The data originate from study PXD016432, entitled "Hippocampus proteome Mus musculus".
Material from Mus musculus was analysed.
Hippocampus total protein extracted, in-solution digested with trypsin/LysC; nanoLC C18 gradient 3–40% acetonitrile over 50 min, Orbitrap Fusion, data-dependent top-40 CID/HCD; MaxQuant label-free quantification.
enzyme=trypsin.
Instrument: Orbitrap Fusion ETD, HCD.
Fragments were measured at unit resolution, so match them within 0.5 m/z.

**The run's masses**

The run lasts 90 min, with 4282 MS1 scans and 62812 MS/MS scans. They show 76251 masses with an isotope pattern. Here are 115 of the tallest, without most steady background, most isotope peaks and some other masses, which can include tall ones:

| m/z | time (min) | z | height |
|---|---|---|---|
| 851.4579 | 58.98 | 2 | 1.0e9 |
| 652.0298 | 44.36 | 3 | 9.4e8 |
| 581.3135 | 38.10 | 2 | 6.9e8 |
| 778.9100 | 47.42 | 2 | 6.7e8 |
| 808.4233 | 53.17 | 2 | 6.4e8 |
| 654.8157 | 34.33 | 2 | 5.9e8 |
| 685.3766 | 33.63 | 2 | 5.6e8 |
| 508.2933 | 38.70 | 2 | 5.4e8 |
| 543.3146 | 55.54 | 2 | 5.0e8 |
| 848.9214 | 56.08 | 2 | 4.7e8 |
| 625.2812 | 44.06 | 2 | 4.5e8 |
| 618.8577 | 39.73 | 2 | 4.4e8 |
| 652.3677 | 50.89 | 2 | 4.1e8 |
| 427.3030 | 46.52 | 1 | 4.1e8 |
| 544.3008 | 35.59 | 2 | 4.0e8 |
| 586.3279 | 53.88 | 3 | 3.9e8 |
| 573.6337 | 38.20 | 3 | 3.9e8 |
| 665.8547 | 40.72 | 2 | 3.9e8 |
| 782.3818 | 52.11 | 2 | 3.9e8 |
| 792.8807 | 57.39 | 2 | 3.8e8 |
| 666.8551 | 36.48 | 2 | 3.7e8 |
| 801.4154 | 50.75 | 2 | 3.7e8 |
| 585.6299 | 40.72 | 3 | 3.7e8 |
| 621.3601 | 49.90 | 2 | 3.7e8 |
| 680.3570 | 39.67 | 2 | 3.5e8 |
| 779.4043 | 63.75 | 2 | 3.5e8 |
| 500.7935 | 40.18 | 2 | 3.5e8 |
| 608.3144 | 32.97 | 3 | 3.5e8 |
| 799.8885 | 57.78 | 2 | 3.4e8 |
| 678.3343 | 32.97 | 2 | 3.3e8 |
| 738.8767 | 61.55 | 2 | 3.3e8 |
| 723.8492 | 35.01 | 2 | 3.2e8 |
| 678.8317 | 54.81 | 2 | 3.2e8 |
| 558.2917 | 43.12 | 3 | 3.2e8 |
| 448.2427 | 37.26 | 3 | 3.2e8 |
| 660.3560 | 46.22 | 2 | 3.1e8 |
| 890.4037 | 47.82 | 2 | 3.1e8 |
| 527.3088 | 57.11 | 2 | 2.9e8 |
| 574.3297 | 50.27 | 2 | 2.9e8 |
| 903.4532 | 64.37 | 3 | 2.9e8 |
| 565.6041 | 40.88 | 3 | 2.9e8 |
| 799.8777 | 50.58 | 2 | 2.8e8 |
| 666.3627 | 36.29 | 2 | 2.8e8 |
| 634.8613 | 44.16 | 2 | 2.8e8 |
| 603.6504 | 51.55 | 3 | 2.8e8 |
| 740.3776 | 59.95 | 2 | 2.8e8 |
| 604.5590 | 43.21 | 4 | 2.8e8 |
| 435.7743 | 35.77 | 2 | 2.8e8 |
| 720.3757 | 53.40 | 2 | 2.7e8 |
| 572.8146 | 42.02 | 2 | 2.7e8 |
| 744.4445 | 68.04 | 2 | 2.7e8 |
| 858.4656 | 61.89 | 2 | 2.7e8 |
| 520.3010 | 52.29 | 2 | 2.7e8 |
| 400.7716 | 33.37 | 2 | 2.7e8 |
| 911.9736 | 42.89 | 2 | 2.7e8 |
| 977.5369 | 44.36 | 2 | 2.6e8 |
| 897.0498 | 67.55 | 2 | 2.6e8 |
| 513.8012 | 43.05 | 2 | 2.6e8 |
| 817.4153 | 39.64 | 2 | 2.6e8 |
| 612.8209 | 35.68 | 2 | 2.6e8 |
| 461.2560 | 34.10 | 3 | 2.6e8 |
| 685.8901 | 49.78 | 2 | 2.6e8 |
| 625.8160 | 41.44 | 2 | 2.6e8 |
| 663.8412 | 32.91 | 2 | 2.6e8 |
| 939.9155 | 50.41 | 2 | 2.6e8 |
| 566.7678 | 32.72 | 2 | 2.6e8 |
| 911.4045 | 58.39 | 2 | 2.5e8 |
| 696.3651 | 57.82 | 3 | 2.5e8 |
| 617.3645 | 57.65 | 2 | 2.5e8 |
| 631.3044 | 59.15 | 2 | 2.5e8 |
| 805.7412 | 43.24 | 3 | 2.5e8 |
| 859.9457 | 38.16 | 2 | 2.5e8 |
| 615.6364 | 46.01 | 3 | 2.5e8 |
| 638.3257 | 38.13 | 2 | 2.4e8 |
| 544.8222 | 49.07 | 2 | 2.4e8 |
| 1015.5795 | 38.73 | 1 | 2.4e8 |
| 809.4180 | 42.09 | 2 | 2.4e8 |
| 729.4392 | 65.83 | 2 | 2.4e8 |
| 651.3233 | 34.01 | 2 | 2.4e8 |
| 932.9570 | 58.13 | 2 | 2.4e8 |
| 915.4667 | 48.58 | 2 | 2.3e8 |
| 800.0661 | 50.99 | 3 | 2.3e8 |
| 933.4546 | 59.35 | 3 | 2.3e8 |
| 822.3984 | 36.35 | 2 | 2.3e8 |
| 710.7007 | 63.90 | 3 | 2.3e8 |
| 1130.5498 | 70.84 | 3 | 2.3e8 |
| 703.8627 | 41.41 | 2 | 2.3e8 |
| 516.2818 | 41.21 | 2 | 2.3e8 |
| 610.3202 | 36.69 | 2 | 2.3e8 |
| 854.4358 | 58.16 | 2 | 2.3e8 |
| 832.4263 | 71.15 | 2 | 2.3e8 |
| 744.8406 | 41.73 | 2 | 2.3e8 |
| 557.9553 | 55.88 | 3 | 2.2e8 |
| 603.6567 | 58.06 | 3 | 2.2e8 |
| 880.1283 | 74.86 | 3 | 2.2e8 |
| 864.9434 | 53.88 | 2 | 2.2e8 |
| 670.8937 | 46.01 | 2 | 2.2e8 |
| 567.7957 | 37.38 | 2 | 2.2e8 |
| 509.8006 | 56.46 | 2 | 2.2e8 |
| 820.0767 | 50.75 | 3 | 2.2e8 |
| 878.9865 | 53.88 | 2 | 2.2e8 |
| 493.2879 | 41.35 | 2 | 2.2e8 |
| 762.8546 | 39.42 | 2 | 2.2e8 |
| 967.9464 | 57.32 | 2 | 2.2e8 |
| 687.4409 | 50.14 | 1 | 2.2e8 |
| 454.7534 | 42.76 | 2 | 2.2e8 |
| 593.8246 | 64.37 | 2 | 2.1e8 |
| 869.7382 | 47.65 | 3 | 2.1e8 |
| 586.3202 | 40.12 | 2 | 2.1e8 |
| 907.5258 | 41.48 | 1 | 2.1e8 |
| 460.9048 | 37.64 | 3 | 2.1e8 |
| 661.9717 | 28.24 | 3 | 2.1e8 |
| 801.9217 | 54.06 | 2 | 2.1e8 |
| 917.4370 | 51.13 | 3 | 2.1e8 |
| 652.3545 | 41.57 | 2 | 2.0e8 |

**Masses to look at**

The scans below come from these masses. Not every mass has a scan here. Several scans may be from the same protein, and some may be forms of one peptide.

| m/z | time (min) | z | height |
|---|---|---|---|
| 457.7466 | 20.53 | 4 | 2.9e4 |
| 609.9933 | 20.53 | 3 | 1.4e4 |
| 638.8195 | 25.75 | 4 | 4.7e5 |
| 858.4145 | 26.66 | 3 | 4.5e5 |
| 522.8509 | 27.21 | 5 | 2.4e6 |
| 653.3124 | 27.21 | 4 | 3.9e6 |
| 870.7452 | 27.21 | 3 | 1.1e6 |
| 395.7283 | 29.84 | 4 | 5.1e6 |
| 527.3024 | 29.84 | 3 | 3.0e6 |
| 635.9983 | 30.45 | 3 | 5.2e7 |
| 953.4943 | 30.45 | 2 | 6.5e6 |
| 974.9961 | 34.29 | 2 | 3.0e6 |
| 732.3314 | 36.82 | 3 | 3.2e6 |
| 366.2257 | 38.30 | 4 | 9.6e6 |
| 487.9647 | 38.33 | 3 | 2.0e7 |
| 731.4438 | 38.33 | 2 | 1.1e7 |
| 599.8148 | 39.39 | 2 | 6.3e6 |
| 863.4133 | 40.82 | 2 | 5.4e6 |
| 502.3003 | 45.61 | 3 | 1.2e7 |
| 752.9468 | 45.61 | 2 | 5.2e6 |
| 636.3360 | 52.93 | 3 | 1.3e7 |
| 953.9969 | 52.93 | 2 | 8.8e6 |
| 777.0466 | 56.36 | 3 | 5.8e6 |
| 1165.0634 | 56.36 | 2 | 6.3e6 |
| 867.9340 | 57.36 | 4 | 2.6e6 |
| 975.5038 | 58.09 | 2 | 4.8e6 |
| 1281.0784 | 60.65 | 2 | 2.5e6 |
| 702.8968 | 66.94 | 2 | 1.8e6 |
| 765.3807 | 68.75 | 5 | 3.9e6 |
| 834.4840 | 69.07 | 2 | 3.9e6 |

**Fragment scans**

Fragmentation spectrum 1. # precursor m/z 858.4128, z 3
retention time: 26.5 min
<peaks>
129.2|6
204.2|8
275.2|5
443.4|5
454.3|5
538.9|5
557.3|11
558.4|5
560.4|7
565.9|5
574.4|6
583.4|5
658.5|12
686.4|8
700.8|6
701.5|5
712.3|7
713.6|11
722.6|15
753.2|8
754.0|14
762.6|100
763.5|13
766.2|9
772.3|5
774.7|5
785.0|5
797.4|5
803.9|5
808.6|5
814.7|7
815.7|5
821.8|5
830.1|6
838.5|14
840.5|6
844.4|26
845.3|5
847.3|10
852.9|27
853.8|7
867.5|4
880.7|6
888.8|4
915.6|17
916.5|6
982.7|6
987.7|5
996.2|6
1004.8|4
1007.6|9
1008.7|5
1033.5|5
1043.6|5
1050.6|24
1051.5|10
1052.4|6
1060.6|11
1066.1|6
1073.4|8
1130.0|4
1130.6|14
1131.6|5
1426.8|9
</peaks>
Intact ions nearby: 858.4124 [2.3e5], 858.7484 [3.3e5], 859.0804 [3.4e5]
What each peak is: 204.2 is y2, 275.2 is y3, 443.4 is y5, 557.3 is y7, 686.4 is y8, 915.6 is y10, 1043.6 is y11, 1130.6 is y12, 565.9 is y12++, 1426.8 is y15, 762.6 is y16++, 867.5 is y18++, 996.2 is y20++, 1060.6 is y21++, 454.3 is b4, 583.4 is b5, 712.3 is b6, 840.5 is b7, 1050.6 is b9, 574.4 is b10++, 658.5 is b12++, 722.6 is b13++, 766.2 is b14++, 830.1 is b15++, 880.7 is b16++, 1066.1 is b20++, 129.2 is y1-H2O, 797.4 is y9-NH3, 1033.5 is b9-NH3, 713.6 is b13-H2O++ or y15++, 558.4 is y7 M+1, 916.5 is y10 M+1, 1051.5 is b9 M+1, 1131.6 is y12 M+1
Leading candidate: (carb)-SEGHEEKPLPPAQSQTQEGGPAAGK (60%)
Protein: Microtubule-associated protein 6 (Map6, Q7TSJ2), if the peptide is right

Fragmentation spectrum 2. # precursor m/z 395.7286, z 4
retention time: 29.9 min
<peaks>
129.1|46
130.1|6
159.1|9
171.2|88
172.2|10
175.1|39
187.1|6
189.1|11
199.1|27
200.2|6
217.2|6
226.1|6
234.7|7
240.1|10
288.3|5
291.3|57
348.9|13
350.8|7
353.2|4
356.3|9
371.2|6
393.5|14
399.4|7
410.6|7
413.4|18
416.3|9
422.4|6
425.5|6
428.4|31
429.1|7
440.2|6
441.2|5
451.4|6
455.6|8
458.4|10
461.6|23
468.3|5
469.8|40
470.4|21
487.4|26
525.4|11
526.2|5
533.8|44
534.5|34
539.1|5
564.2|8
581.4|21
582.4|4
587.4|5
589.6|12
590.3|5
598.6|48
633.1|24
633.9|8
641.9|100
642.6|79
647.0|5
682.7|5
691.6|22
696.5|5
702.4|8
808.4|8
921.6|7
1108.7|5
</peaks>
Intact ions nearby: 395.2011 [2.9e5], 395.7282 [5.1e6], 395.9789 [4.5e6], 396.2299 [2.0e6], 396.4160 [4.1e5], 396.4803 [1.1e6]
What each peak is: 175.1 is y1, 468.3 is y3, 234.7 is y3++, 581.4 is y4, 291.3 is y4++, 696.5 is y5, 348.9 is y5++, 413.4 is y6++, 469.8 is y7++, 533.8 is y8++, 356.3 is y8+++, 598.6 is y9++, 641.9 is y10++, 428.4 is y10+++, 691.6 is y11++, 461.6 is y11+++, 199.1 is b2, 808.4 is y6-NH3, 171.2 is a2, 582.4 is y4 M+1
Leading candidate: VVVSEKLEDLHRR (99%)
Protein: Spectrin beta chain (Sptbn2, Q68FG2)

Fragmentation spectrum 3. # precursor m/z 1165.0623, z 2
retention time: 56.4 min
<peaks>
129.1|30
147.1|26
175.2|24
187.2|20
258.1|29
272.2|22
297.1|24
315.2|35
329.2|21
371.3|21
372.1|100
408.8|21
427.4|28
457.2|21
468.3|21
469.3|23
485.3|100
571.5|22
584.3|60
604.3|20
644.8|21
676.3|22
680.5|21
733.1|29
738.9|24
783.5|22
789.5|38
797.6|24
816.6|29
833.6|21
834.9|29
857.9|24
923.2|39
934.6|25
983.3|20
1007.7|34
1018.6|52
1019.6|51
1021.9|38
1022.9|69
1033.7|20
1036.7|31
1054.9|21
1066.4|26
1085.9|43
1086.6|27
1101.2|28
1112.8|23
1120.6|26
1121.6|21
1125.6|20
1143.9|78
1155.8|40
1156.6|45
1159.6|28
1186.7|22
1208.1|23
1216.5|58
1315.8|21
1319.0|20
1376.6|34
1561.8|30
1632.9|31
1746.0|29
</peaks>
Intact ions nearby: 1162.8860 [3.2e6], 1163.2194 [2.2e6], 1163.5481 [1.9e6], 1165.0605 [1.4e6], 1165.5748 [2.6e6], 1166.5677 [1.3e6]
What each peak is: 147.1 is y1, 604.3 is y4, 789.5 is y6, 1159.6 is y9, 1216.5 is y10, 1376.6 is y11, 1561.8 is y13, 1632.9 is y14, 1746.0 is y15, 923.2 is y16++, 1036.7 is y19++, 258.1 is b2, 315.2 is b3, 372.1 is b4, 485.3 is b5, 584.3 is b6, 129.1 is y1-H2O, 297.1 is b3-H2O, 457.2 is a5, 1155.8 is precursor-H2O++
Leading candidate: (carb)-DVGGIVLANAC(cam)GPC(cam)IGQWDRK (85%)
Protein: Aconitate hydratase, mitochondrial (Aco2, Q99KI0)

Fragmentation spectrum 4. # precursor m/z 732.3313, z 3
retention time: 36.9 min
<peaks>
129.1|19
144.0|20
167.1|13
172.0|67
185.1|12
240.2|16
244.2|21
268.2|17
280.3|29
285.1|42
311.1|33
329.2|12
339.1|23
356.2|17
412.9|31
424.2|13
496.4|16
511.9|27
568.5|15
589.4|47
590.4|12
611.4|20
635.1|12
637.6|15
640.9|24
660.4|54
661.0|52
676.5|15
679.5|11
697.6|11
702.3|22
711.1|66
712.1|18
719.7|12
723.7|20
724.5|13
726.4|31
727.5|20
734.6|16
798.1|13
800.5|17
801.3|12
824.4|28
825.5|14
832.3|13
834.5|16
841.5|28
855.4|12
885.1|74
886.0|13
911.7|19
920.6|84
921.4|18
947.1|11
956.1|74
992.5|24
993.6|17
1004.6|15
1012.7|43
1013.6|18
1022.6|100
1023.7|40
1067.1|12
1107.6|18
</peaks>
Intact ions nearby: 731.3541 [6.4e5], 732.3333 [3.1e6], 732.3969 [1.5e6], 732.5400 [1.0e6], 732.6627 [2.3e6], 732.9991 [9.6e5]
What each peak is: 589.4 is y5, 726.4 is y6, 855.4 is y7, 992.5 is y8, 1107.6 is y9, 676.5 is y11++, 798.1 is y13++, 841.5 is y14++, 885.1 is y15++, 920.6 is y16++, 956.1 is y17++, 1012.7 is y18++, 172.0 is b1, 285.1 is b2, 356.2 is b3, 947.1 is y17-H2O++, 268.2 is b2-NH3, 590.4 is y5 M+1, 993.6 is y8 M+1
Leading candidate: (carb)-QLAASSQDMIDHEHPESTR (90%)
Protein: Spectrin beta chain (Sptbn2, Q68FG2)

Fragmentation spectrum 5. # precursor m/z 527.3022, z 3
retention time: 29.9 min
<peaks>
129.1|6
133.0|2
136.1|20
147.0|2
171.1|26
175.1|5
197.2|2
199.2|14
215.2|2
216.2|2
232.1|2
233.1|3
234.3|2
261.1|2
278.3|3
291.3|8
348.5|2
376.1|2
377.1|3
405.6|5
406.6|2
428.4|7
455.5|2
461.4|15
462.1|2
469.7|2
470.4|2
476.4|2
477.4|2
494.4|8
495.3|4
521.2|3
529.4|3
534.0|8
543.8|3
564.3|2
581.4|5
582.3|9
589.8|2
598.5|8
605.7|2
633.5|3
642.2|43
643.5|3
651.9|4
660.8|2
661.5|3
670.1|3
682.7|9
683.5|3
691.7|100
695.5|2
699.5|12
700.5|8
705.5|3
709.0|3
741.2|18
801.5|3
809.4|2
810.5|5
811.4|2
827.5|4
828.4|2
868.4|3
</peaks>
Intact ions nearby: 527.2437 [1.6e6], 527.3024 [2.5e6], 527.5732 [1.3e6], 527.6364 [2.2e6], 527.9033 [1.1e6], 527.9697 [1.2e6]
The same neutral mass as scan 2, at another charge and at about the same time. Shared peaks include that scan's b2, y1, y4, y8++, y9++, y10++ and y11++.
What each peak is: 175.1 is y1, 581.4 is y4, 534.0 is y8++, 598.5 is y9++, 642.2 is y10++, 691.7 is y11++, 741.2 is y12++, 494.4 is y12+++, 199.2 is b2, 171.1 is a2, 682.7 is y11-H2O++ or y11-NH3++
Leading candidate: VVVSEKLEDLHRR (99%)
Protein: Spectrin beta chain (Sptbn2, Q68FG2)

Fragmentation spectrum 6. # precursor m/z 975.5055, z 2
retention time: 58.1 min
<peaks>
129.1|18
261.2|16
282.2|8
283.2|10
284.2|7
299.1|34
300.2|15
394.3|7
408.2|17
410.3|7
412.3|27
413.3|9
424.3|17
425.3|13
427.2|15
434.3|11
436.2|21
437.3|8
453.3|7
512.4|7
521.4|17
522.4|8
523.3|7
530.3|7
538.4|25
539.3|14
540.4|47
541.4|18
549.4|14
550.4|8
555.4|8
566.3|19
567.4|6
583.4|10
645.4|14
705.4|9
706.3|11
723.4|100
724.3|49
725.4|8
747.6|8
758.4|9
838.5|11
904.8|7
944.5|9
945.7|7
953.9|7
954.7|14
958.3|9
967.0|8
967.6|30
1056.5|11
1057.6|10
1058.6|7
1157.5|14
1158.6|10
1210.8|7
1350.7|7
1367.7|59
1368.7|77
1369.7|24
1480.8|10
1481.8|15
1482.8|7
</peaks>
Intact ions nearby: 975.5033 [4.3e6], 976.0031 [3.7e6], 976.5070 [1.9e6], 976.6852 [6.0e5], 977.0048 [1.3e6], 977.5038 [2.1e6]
What each peak is: 261.2 is y2, 424.3 is y3, 539.3 is y4, 723.4 is y6, 838.5 is y7, 1056.5 is y9, 1157.5 is y10, 1367.7 is y12, 1480.8 is y13, 583.4 is b5, 129.1 is y1-H2O, 705.4 is y6-H2O, 706.3 is y6-NH3, 1350.7 is y12-NH3, 282.2 is b2-H2O, 283.2 is b2-NH3, 453.3 is b4-NH3, 566.3 is b5-NH3, 512.4 is b9-H2O++, 1210.8 is b11-NH3, 555.4 is a5, 521.4 is b9++ or y4-H2O, 567.4 is b5-NH3 M+1, 724.3 is y6 M+1, 1057.6 is y9 M+1, 1158.6 is y10 M+1
Leading candidate: K(carb)QGLLPLTFADPSDYNK (45%) / (carb)-KQGLLPLTFADPSDYNK (30%)
Protein: Aconitate hydratase, mitochondrial (Aco2, Q99KI0), if the peptide is right

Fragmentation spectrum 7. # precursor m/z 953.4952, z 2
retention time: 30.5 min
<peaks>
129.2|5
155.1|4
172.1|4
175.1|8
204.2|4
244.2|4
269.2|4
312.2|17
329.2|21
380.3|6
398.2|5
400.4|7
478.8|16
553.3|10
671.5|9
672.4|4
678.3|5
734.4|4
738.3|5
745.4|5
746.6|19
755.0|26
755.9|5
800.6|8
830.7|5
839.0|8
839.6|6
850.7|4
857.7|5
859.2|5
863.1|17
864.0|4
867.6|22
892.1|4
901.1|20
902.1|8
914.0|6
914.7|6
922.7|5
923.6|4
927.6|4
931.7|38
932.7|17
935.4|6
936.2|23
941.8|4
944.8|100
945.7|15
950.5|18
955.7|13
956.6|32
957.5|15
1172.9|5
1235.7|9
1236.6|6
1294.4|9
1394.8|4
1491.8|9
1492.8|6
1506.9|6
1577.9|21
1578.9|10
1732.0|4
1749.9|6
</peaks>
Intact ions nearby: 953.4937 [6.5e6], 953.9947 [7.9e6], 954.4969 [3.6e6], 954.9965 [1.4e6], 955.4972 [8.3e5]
What each peak is: 175.1 is y1, 329.2 is y3, 400.4 is y4, 671.5 is y7, 800.6 is y8, 956.6 is y9, 755.0 is y15++, 839.0 is y17++, 867.6 is y18++, 398.2 is b5, 950.5 is b11, 1235.7 is b13, 1506.9 is b16, 1577.9 is b17, 1732.0 is b19, 312.2 is y3-NH3, 553.3 is y6-NH3, 1394.8 is y14-NH3, 1491.8 is y15-NH3, 155.1 is b2-H2O, 380.3 is b5-H2O, 944.8 is precursor-H2O++, 672.4 is y7 M+1, 957.5 is y9 M+1, 1236.6 is b13 M+1, 1492.8 is y15-NH3 M+1, 1578.9 is b17 M+1
Leading candidate: ATGPAPGPSVDRETVAAPGR (99%)
Protein: Microtubule-associated protein 6 (Map6, Q7TSJ2)

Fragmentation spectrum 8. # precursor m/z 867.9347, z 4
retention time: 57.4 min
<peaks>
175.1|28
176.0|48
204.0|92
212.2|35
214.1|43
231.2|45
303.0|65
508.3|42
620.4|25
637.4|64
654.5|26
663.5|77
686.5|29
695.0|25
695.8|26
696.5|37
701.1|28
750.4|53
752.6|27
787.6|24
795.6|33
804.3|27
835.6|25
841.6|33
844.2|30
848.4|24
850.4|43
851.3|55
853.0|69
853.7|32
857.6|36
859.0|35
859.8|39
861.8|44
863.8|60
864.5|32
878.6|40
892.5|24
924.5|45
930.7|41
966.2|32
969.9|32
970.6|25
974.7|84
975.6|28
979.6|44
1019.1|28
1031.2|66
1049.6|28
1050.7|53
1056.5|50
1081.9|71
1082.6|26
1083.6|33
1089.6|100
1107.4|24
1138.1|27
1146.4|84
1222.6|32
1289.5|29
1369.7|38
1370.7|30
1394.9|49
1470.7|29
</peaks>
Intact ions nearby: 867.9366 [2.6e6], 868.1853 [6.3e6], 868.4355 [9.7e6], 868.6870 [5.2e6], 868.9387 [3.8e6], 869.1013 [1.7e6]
What each peak is: 175.1 is y1, 508.3 is y3, 637.4 is y4, 750.4 is y5, 878.6 is y6, 979.6 is y7, 1222.6 is y9, 1369.7 is y10, 1470.7 is y11, 804.3 is y12++, 974.7 is y15++, 1031.2 is y16++, 1081.9 is y17++, 1146.4 is y18++, 1289.5 is y21++, 859.8 is y21+++, 1394.9 is y23++, 1056.5 is y26+++, 1089.6 is y27+++, 204.0 is b1, 303.0 is b2, 892.5 is b7, 654.5 is b11++, 701.1 is b18+++, 752.6 is b13-H2O++, 176.0 is a1, 864.5 is b22+++ or a7, 1050.7 is b18++ or b9, 863.8 is precursor-H2O++++, 1370.7 is y10 M+1
Leading candidate: (carb)-C(cam)VIKHPNGTQETILLNHTFNETQIEWFR (90%)
Protein: Aconitate hydratase, mitochondrial (Aco2, Q99KI0)

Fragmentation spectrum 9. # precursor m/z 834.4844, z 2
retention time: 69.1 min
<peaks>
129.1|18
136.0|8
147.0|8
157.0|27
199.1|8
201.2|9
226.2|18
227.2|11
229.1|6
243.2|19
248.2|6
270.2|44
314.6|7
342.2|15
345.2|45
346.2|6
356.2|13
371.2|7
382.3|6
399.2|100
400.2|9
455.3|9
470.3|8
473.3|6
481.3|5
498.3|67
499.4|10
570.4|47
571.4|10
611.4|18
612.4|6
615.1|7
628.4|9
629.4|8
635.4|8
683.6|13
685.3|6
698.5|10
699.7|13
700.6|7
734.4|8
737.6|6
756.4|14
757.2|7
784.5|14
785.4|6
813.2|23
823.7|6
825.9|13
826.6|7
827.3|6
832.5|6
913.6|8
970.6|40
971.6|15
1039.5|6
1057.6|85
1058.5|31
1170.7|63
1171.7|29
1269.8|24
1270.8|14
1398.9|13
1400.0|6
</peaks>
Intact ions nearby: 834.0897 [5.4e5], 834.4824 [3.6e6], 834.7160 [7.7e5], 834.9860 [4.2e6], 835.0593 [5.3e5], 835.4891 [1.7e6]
What each peak is: 147.0 is y1, 248.2 is y2, 345.2 is y3, 473.3 is y4, 570.4 is y5, 683.6 is y6, 784.5 is y7, 913.6 is y8, 970.6 is y9, 1057.6 is y10, 1170.7 is y11, 1269.8 is y12, 635.4 is y12++, 1398.9 is y13, 756.4 is y14++, 157.0 is b1, 270.2 is b2, 399.2 is b3, 498.3 is b4, 611.4 is b5, 698.5 is b6, 455.3 is y4-H2O, 1039.5 is y10-H2O, 382.3 is b3-NH3, 481.3 is b4-NH3, 737.6 is b7-H2O, 371.2 is a3, 470.3 is a4, 129.1 is a1 or y1-H2O, 400.2 is b3 M+1, 499.4 is b4 M+1, 571.4 is y5 M+1, 612.4 is b5 M+1, 785.4 is y7 M+1, 971.6 is y9 M+1, 1058.5 is y10 M+1, 1171.7 is y11 M+1, 1270.8 is y12 M+1, 1400.0 is y13 M+1
Leading candidate: (carb)-LLEVLSGETLPKPTK (85%)
Protein: Spectrin beta chain (Sptbn2, Q68FG2)

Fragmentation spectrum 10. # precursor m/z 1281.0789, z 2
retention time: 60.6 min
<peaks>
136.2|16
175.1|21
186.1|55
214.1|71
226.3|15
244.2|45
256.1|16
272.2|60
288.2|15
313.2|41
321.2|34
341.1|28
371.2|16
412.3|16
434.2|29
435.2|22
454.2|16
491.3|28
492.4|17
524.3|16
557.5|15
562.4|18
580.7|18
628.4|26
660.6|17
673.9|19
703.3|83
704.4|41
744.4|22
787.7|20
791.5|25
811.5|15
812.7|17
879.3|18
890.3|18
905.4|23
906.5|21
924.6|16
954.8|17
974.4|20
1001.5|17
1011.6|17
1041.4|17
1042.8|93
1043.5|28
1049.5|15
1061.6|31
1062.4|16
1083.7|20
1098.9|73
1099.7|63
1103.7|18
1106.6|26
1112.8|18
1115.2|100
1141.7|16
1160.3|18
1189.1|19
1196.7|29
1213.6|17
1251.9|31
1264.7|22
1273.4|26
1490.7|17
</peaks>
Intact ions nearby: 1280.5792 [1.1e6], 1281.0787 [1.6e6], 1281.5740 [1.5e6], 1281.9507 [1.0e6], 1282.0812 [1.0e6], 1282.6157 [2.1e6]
What each peak is: no ion series assigned
Leading candidate: unassigned

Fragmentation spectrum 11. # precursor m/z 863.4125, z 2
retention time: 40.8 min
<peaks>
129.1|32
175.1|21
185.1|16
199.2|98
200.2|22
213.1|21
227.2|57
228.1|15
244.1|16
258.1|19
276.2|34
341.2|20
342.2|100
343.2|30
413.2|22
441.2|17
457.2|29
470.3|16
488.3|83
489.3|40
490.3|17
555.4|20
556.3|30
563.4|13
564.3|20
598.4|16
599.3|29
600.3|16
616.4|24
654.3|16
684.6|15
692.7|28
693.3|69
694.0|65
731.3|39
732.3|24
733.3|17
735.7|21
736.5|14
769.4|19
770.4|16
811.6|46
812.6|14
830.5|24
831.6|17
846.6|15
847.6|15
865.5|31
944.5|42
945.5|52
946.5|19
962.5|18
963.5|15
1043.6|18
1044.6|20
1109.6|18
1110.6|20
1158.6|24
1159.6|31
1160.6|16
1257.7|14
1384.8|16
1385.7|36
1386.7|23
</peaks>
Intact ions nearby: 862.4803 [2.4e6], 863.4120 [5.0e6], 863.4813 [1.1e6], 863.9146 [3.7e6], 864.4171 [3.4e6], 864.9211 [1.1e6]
What each peak is: 276.2 is y2, 488.3 is y4, 616.4 is y5, 731.3 is y6, 830.5 is y7, 944.5 is y8, 1043.6 is y9, 1158.6 is y10, 1384.8 is y12, 227.2 is b2, 342.2 is b3, 1110.6 is b10, 129.1 is y1-H2O, 258.1 is y2-H2O, 470.3 is y4-H2O, 598.4 is y5-H2O, 599.3 is y5-NH3, 199.2 is a2, 732.3 is y6 M+1
Leading candidate: LLDPEDVNVDQPDEK (99%)
Protein: Spectrin beta chain (Sptbn2, Q68FG2)

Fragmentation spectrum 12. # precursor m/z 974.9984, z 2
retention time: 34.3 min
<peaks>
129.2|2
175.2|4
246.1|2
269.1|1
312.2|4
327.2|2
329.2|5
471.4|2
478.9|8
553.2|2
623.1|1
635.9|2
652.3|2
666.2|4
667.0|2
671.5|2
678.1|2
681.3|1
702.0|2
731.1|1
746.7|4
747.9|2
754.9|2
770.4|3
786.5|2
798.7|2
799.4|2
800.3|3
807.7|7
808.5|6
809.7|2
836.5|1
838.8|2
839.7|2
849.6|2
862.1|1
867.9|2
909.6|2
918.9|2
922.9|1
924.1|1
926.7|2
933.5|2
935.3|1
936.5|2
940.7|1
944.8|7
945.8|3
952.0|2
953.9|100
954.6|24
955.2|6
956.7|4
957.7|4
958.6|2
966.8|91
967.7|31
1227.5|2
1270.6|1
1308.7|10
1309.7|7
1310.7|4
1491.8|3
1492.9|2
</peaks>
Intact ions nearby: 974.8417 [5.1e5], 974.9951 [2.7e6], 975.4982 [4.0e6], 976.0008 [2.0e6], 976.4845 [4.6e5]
Relative to scan 7, the neutral mass is about 43.01 Da heavier. Recurring here: scan 7's y1, y3, y7, y8 and y9.
What each peak is: 175.2 is y1, 329.2 is y3, 671.5 is y7, 800.3 is y8, 956.7 is y9, 678.1 is y13++, 312.2 is y3-NH3, 1491.8 is y15-NH3, 966.8 is precursor-NH3++, 1492.9 is y15-NH3 M+1
Leading candidate: (carb)-ATGPAPGPSVDRETVAAPGR (70%)
Protein: Microtubule-associated protein 6 (Map6, Q7TSJ2), if the peptide is right

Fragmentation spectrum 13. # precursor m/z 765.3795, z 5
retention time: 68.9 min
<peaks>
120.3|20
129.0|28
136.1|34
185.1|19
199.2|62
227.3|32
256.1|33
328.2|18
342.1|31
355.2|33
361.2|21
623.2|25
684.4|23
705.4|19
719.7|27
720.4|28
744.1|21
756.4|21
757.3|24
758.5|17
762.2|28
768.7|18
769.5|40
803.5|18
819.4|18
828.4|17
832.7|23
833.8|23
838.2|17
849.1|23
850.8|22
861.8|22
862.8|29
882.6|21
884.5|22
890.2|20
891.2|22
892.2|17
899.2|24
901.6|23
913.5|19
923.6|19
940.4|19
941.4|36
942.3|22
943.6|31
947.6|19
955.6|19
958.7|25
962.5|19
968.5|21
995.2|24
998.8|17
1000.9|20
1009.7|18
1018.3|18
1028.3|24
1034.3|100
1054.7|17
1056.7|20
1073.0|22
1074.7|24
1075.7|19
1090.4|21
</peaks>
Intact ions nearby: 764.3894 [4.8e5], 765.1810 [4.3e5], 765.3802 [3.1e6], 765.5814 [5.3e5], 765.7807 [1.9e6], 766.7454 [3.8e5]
What each peak is: 803.5 is y6, 940.4 is y7, 684.4 is y10++, 769.5 is y12++, 901.6 is y14++, 227.3 is b2, 342.1 is b3, 129.0 is y1-H2O, 623.2 is y5-NH3, 199.2 is a2, 136.1 is Y immonium
Leading candidate: LLDPEDVNVDQPDEKSIITYVATYYHYFSKMK at M+1 (85%)
Protein: Spectrin beta chain (Sptbn2, Q68FG2)

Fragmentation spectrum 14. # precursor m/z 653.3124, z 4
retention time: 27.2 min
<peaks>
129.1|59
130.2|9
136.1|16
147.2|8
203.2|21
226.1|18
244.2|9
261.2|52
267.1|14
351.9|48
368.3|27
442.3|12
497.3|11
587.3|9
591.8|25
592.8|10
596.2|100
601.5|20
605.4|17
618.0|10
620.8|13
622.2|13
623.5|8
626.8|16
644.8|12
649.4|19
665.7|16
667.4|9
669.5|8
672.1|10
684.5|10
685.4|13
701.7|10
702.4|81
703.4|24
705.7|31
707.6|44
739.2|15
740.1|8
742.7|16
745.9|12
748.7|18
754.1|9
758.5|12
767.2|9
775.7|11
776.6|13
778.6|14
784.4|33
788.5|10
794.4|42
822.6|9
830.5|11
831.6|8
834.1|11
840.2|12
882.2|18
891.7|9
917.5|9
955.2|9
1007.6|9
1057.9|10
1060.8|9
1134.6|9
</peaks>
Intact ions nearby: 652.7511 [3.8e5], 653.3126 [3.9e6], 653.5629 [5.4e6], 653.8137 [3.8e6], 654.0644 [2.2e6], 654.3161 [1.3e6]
What each peak is: 147.2 is y1, 261.2 is y2, 605.4 is y6, 702.4 is y7, 351.9 is y7++, 830.5 is y8, 601.5 is y12++, 665.7 is y13++, 739.2 is y14++, 672.1 is y19+++, 1057.9 is y20++, 748.7 is y21+++, 794.4 is y22+++, 368.3 is b3, 497.3 is b4, 685.4 is b6, 1134.6 is b10, 834.1 is b15++, 784.4 is b22+++, 129.1 is y1-H2O, 244.2 is y2-NH3, 587.3 is y6-H2O, 684.5 is y7-H2O, 667.4 is b6-H2O, 917.5 is b8-H2O, 203.2 is a2, 705.7 is b12++ or y20+++, 882.2 is y17++ or b16-H2O++, 136.1 is Y immonium, 703.4 is y7 M+1
Leading candidate: MVHETSYSAQFKGEANKPSAADNK (99%)
Protein: Microtubule-associated protein 6 (Map6, Q7TSJ2)

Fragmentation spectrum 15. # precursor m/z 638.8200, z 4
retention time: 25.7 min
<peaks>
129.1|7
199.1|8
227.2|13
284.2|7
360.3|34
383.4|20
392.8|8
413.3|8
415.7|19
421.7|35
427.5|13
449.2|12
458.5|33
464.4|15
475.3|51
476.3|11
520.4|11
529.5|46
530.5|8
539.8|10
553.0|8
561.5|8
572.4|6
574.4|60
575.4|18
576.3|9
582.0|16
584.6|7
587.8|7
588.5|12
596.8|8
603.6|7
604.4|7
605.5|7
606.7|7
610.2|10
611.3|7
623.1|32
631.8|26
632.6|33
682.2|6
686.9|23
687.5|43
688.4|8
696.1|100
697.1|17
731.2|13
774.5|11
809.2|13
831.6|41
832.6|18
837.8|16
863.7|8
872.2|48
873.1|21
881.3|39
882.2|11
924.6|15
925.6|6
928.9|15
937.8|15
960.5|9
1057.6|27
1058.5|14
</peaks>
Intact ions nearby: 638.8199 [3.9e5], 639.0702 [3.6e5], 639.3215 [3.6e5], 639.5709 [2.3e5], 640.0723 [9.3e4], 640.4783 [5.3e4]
What each peak is: 360.3 is y3, 475.3 is y4, 574.4 is y5, 687.5 is y6, 774.5 is y7, 831.6 is y8, 960.5 is y9, 1057.6 is y10, 529.5 is y10++, 413.3 is b3, 924.6 is b8, 584.6 is y11-H2O++, 881.3 is b16-H2O++, 129.1 is a1, 476.3 is y4 M+1, 575.4 is y5 M+1, 688.4 is y6 M+1, 832.6 is y8 M+1, 925.6 is b8 M+1, 1058.5 is y10 M+1
Leading candidate: RKQPPTSEPM(cam)ASQPEGSLVDGQR (25%) / (cam)-RKQPPTSEPMASQPEGSLVDGQR (15%)
Protein: Spectrin beta chain (Sptbn2, Q68FG2), if the peptide is right

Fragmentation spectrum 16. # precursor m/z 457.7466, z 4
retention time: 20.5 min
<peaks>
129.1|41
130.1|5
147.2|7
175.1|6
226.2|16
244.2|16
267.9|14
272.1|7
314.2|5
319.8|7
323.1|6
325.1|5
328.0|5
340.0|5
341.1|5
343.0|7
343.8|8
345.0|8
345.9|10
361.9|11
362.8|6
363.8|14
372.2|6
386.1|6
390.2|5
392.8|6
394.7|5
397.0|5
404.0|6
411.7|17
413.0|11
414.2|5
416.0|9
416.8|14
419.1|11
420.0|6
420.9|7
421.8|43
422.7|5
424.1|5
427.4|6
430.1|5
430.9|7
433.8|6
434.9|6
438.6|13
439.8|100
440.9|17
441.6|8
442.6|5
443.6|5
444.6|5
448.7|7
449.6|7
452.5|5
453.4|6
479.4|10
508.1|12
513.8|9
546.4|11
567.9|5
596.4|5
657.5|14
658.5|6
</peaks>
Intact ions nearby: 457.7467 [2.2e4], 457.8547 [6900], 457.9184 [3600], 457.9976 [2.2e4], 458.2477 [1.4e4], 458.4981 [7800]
What each peak is: 147.2 is y1, 244.2 is y2, 546.4 is y5, 479.4 is y9++, 657.5 is y12++, 438.6 is y12+++, 513.8 is y14+++, 129.1 is y1-H2O, 226.2 is y2-H2O, 421.8 is y8-H2O++
Leading candidate: EC(cam)PKVEKPSVQSSKPK (99%)
Protein: Microtubule-associated protein 6 (Map6, Q7TSJ2)

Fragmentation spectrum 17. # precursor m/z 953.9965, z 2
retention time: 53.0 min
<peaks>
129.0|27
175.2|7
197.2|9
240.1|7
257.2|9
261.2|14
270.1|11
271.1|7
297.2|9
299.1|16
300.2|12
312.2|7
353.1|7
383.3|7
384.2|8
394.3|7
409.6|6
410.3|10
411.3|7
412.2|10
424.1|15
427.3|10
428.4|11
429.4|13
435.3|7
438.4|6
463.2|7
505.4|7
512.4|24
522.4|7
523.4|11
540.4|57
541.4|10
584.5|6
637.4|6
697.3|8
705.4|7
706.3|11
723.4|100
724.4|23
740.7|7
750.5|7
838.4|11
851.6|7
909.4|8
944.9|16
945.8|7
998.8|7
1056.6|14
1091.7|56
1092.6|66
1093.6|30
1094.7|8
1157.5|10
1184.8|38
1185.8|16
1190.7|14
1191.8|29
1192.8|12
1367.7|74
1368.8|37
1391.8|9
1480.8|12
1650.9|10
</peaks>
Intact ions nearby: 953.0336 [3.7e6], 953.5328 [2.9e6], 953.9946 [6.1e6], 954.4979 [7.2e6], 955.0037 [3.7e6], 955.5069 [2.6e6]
What each peak is: 261.2 is y2, 424.1 is y3, 723.4 is y6, 838.4 is y7, 909.4 is y8, 1056.6 is y9, 1157.5 is y10, 1367.7 is y12, 1480.8 is y13, 1650.9 is y15, 257.2 is b2, 427.3 is b4, 540.4 is b5, 637.4 is b6, 750.5 is b7, 851.6 is b8, 998.8 is b9, 1184.8 is b11, 129.0 is y1-H2O, 705.4 is y6-H2O, 706.3 is y6-NH3, 240.1 is b2-NH3, 297.2 is b3-NH3, 410.3 is b4-NH3, 522.4 is b5-H2O, 523.4 is b5-NH3, 512.4 is a5, 944.9 is precursor-H2O++, 541.4 is b5 M+1, 724.4 is y6 M+1, 1185.8 is b11 M+1
Leading candidate: KQGLLPLTFADPSDYNK (99%)
Protein: Aconitate hydratase, mitochondrial (Aco2, Q99KI0)

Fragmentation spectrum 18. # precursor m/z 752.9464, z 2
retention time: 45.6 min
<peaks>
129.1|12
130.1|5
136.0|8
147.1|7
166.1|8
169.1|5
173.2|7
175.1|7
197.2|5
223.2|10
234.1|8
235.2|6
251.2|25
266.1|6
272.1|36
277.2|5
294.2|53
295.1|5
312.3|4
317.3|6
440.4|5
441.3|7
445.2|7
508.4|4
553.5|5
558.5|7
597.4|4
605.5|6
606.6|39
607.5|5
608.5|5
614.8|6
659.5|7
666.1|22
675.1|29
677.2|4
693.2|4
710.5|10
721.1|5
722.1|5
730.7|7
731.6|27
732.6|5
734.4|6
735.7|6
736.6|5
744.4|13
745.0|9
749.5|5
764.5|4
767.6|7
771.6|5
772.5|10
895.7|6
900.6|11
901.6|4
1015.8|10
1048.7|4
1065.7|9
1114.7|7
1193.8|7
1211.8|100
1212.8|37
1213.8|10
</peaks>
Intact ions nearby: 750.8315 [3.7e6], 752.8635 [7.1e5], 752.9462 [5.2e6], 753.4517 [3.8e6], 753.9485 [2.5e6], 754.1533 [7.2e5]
What each peak is: 147.1 is y1, 317.3 is y3, 445.2 is y4, 558.5 is y5, 659.5 is y6, 772.5 is y7, 900.6 is y8, 1015.8 is y9, 508.4 is y9++, 1114.7 is y10, 1211.8 is y11, 606.6 is y11++, 675.1 is y12++, 294.2 is b2, 605.5 is b5, 1193.8 is y11-H2O, 666.1 is y12-H2O++, 277.2 is b2-NH3, 129.1 is a1 or y1-H2O, 901.6 is y8 M+1, 1212.8 is y11 M+1
Leading candidate: (carb)-IHPVDKLTIQGLK (75%)
Protein: Aconitate hydratase, mitochondrial (Aco2, Q99KI0), if the peptide is right

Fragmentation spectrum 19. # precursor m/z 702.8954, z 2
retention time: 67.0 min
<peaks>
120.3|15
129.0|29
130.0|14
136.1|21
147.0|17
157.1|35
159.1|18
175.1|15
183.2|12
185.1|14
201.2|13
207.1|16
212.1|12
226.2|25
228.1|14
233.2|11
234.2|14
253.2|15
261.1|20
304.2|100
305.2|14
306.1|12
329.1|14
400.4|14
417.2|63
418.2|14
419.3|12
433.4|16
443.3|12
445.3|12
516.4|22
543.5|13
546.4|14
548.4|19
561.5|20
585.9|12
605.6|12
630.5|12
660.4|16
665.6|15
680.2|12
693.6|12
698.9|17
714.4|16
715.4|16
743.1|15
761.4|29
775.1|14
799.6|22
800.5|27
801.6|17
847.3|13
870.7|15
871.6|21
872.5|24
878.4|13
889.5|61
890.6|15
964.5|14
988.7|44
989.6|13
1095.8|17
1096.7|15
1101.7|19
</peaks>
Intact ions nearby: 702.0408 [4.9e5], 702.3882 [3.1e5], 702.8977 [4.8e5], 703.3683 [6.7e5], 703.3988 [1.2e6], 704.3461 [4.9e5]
What each peak is: 147.0 is y1, 234.2 is y2, 433.4 is y4, 561.5 is y5, 660.4 is y6, 761.4 is y7, 889.5 is y8, 445.3 is y8++, 988.7 is y9, 1101.7 is y10, 157.1 is b1, 304.2 is b2, 417.2 is b3, 516.4 is b4, 872.5 is y8-NH3, 129.0 is a1 or y1-H2O, 120.3 is F immonium, 418.2 is b3 M+1, 890.6 is y8 M+1, 989.6 is y9 M+1
Leading candidate: (carb)-LFLVQTVQQASK (90%)
Protein: Latexin (Lxn, P70202)

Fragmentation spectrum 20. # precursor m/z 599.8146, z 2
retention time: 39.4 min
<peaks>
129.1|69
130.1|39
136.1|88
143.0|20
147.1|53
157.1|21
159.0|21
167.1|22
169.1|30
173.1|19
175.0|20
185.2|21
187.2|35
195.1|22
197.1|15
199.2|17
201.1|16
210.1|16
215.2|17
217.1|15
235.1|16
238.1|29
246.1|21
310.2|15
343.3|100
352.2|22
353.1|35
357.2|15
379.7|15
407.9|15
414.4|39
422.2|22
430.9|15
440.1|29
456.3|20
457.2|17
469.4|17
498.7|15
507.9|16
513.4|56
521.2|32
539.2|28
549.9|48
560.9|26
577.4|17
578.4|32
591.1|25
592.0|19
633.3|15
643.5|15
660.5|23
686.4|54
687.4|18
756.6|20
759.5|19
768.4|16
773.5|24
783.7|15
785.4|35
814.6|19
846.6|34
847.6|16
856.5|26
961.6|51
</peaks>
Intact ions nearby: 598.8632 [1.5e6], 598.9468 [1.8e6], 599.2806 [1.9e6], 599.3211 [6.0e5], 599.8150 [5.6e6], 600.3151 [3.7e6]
What each peak is: 147.1 is y1, 246.1 is y2, 343.3 is y3, 414.4 is y4, 513.4 is y5, 660.5 is y6, 759.5 is y7, 846.6 is y8, 961.6 is y9, 549.9 is y10++, 238.1 is b2, 353.1 is b3, 440.1 is b4, 539.2 is b5, 686.4 is b6, 785.4 is b7, 856.5 is b8, 129.1 is y1-H2O, 643.5 is y6-NH3, 422.2 is b4-H2O, 521.2 is b5-H2O, 210.1 is a2, 591.1 is precursor-H2O++, 687.4 is b6 M+1, 847.6 is y8 M+1
Leading candidate: (carb)-GHDSVFVAPVK (85%)
Protein: Microtubule-associated protein 6 (Map6, Q7TSJ2)

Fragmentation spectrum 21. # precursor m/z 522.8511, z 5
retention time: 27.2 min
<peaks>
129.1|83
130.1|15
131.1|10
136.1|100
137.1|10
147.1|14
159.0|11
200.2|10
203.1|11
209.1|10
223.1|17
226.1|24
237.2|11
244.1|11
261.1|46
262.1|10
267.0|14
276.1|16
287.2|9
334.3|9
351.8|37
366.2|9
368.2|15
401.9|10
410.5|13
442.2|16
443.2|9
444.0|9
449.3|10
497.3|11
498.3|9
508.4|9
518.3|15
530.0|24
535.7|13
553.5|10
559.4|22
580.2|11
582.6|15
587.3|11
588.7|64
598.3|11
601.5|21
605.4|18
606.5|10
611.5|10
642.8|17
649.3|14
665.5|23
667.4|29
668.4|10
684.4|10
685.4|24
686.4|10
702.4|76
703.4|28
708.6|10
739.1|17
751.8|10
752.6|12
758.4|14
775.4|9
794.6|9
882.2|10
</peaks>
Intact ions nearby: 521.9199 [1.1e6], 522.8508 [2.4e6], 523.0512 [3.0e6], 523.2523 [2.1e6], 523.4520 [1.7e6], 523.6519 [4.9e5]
The same neutral mass as scan 14, at another charge and at about the same time. Recurring here: that scan's y1, y2, y6, y7, y7++, y12++, y13++ and y14++.
What each peak is: 147.1 is y1, 261.1 is y2, 518.3 is y5, 605.4 is y6, 702.4 is y7, 351.8 is y7++, 508.4 is y10++, 601.5 is y12++, 665.5 is y13++, 739.1 is y14++, 588.7 is y17+++, 368.2 is b3, 497.3 is b4, 598.3 is b5, 685.4 is b6, 129.1 is y1-H2O, 244.1 is y2-NH3, 684.4 is y7-H2O, 136.1 is Y immonium, 686.4 is b6 M+1, 703.4 is y7 M+1
Leading candidate: MVHETSYSAQFKGEANKPSAADNK (99%)
Protein: Microtubule-associated protein 6 (Map6, Q7TSJ2)

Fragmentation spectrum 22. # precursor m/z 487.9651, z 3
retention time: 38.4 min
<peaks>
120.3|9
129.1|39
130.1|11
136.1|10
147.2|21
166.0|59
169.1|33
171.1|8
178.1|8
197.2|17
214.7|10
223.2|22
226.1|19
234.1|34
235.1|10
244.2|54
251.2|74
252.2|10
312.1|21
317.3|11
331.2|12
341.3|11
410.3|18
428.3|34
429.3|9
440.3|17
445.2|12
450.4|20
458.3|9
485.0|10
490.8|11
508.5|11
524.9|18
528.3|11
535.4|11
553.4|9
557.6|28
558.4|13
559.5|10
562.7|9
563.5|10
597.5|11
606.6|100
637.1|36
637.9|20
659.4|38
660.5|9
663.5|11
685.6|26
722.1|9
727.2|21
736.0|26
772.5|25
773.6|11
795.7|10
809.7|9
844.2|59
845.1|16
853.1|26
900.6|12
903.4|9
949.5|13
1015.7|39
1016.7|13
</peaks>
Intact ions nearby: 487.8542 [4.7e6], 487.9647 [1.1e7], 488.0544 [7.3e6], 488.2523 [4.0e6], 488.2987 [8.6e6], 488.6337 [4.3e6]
What each peak is: 147.2 is y1, 317.3 is y3, 445.2 is y4, 558.4 is y5, 659.4 is y6, 772.5 is y7, 900.6 is y8, 1015.7 is y9, 508.5 is y9++, 606.6 is y11++, 251.2 is b2, 129.1 is y1-H2O, 223.2 is a2 or y4++, 660.5 is y6 M+1, 773.6 is y7 M+1, 1016.7 is y9 M+1
Leading candidate: IHPVDKLTIQGLK (99%)
Protein: Aconitate hydratase, mitochondrial (Aco2, Q99KI0)

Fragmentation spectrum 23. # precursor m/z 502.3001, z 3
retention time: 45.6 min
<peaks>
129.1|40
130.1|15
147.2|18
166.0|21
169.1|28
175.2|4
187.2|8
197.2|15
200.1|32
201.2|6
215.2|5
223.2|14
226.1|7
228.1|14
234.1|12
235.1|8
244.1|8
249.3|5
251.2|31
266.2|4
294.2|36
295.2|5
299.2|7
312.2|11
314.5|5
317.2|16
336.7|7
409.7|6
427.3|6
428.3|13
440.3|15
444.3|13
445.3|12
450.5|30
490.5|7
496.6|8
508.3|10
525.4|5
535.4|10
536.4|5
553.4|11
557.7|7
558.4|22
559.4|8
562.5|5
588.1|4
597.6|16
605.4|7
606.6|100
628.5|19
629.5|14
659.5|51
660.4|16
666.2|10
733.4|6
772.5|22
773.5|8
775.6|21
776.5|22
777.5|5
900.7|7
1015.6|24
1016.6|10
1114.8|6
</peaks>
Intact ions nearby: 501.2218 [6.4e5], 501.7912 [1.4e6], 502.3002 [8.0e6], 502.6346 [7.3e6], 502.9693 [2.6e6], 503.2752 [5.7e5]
Compared with scan 22, this peptide measures about 43.00 Da heavier. Shared peaks include that scan's y4, y5, y6, y7, y8, y9, y9++ and y11++. Moved by the same mass: scan 22's b2 to 294.2.
What each peak is: 147.2 is y1, 317.2 is y3, 445.3 is y4, 223.2 is y4++, 558.4 is y5, 659.5 is y6, 772.5 is y7, 900.7 is y8, 1015.6 is y9, 508.3 is y9++, 1114.8 is y10, 557.7 is y10++, 606.6 is y11++, 294.2 is b2, 605.4 is b5, 733.4 is b6, 299.2 is y3-H2O, 427.3 is y4-H2O, 428.3 is y4-NH3, 597.6 is y11-H2O++, 666.2 is y12-H2O++, 266.2 is a2, 129.1 is a1 or y1-H2O, 450.5 is y12+++ or y8++, 559.4 is y5 M+1, 660.4 is y6 M+1, 773.5 is y7 M+1, 1016.6 is y9 M+1
Leading candidate: (carb)-IHPVDKLTIQGLK (80%)
Protein: Aconitate hydratase, mitochondrial (Aco2, Q99KI0), if the peptide is right

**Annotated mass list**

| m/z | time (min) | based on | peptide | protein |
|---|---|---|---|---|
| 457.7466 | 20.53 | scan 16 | EC(cam)PKVEKPSVQSSKPK | Map6 |
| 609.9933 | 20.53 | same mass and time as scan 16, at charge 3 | EC(cam)PKVEKPSVQSSKPK | Map6 |
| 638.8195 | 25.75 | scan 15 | RKQPPTSEPM(cam)ASQPEGSLVDGQR (only a guess) | Sptbn2, if the peptide is right |
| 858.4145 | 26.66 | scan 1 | (carb)-SEGHEEKPLPPAQSQTQEGGPAAGK (uncertain) | Map6, if the peptide is right |
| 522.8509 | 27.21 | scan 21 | MVHETSYSAQFKGEANKPSAADNK | Map6 |
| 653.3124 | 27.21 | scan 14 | MVHETSYSAQFKGEANKPSAADNK | Map6 |
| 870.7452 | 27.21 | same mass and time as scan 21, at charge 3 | MVHETSYSAQFKGEANKPSAADNK | Map6 |
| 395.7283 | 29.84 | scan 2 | VVVSEKLEDLHRR | Sptbn2 |
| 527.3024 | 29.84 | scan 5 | VVVSEKLEDLHRR | Sptbn2 |
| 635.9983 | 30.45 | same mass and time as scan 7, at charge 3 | ATGPAPGPSVDRETVAAPGR | Map6 |
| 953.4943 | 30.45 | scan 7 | ATGPAPGPSVDRETVAAPGR | Map6 |
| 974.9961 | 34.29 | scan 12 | (carb)-ATGPAPGPSVDRETVAAPGR (uncertain) | Map6, if the peptide is right |
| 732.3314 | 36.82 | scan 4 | (carb)-QLAASSQDMIDHEHPESTR | Sptbn2 |
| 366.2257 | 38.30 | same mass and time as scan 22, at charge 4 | IHPVDKLTIQGLK | Aco2 |
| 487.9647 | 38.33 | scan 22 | IHPVDKLTIQGLK | Aco2 |
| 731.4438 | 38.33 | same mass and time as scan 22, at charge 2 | IHPVDKLTIQGLK | Aco2 |
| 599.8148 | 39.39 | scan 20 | (carb)-GHDSVFVAPVK | Map6 |
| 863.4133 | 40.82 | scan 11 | LLDPEDVNVDQPDEK | Sptbn2 |
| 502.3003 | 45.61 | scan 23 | (carb)-IHPVDKLTIQGLK (uncertain) | Aco2, if the peptide is right |
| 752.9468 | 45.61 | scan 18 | (carb)-IHPVDKLTIQGLK (uncertain) | Aco2, if the peptide is right |
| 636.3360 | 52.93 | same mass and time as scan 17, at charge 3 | KQGLLPLTFADPSDYNK | Aco2 |
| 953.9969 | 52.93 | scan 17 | KQGLLPLTFADPSDYNK | Aco2 |
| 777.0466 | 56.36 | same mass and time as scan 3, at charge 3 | (carb)-DVGGIVLANAC(cam)GPC(cam)IGQWDRK | Aco2 |
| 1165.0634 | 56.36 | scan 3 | (carb)-DVGGIVLANAC(cam)GPC(cam)IGQWDRK | Aco2 |
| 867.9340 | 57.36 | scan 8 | (carb)-C(cam)VIKHPNGTQETILLNHTFNETQIEWFR | Aco2 |
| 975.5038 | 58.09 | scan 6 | K(carb)QGLLPLTFADPSDYNK (only a guess) | Aco2, if the peptide is right |
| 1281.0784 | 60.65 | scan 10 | unlabelled | - |
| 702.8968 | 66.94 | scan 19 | (carb)-LFLVQTVQQASK | Lxn |
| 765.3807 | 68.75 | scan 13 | LLDPEDVNVDQPDEKSIITYVATYYHYFSKMK at M+1 | Sptbn2 |
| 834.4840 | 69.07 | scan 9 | (carb)-LLEVLSGETLPKPTK | Sptbn2 |

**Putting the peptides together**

- Scans 2, 4, 5, 9, 11 and 13: 5 peptides of Spectrin beta chain (Sptbn2, Q68FG2). These scans cover residues 94-108, 253-284, 1352-1364 and 1646-1664 of its 2388 residues. Scan 15 may belong here too.
- Scans 3, 8, 17 and 22: 4 peptides of Aconitate hydratase, mitochondrial (Aco2, Q99KI0). These scans cover residues 438-458, 701-730 and 740-767 of its 780 residues. Scans 6, 18 and 23 may belong here too.
- Scans 7, 14, 16, 20 and 21: 4 peptides of Microtubule-associated protein 6 (Map6, Q7TSJ2). These scans cover residues 78-97, 459-482, 499-514 and 786-796 of its 906 residues. Scans 1 and 12 may belong here too.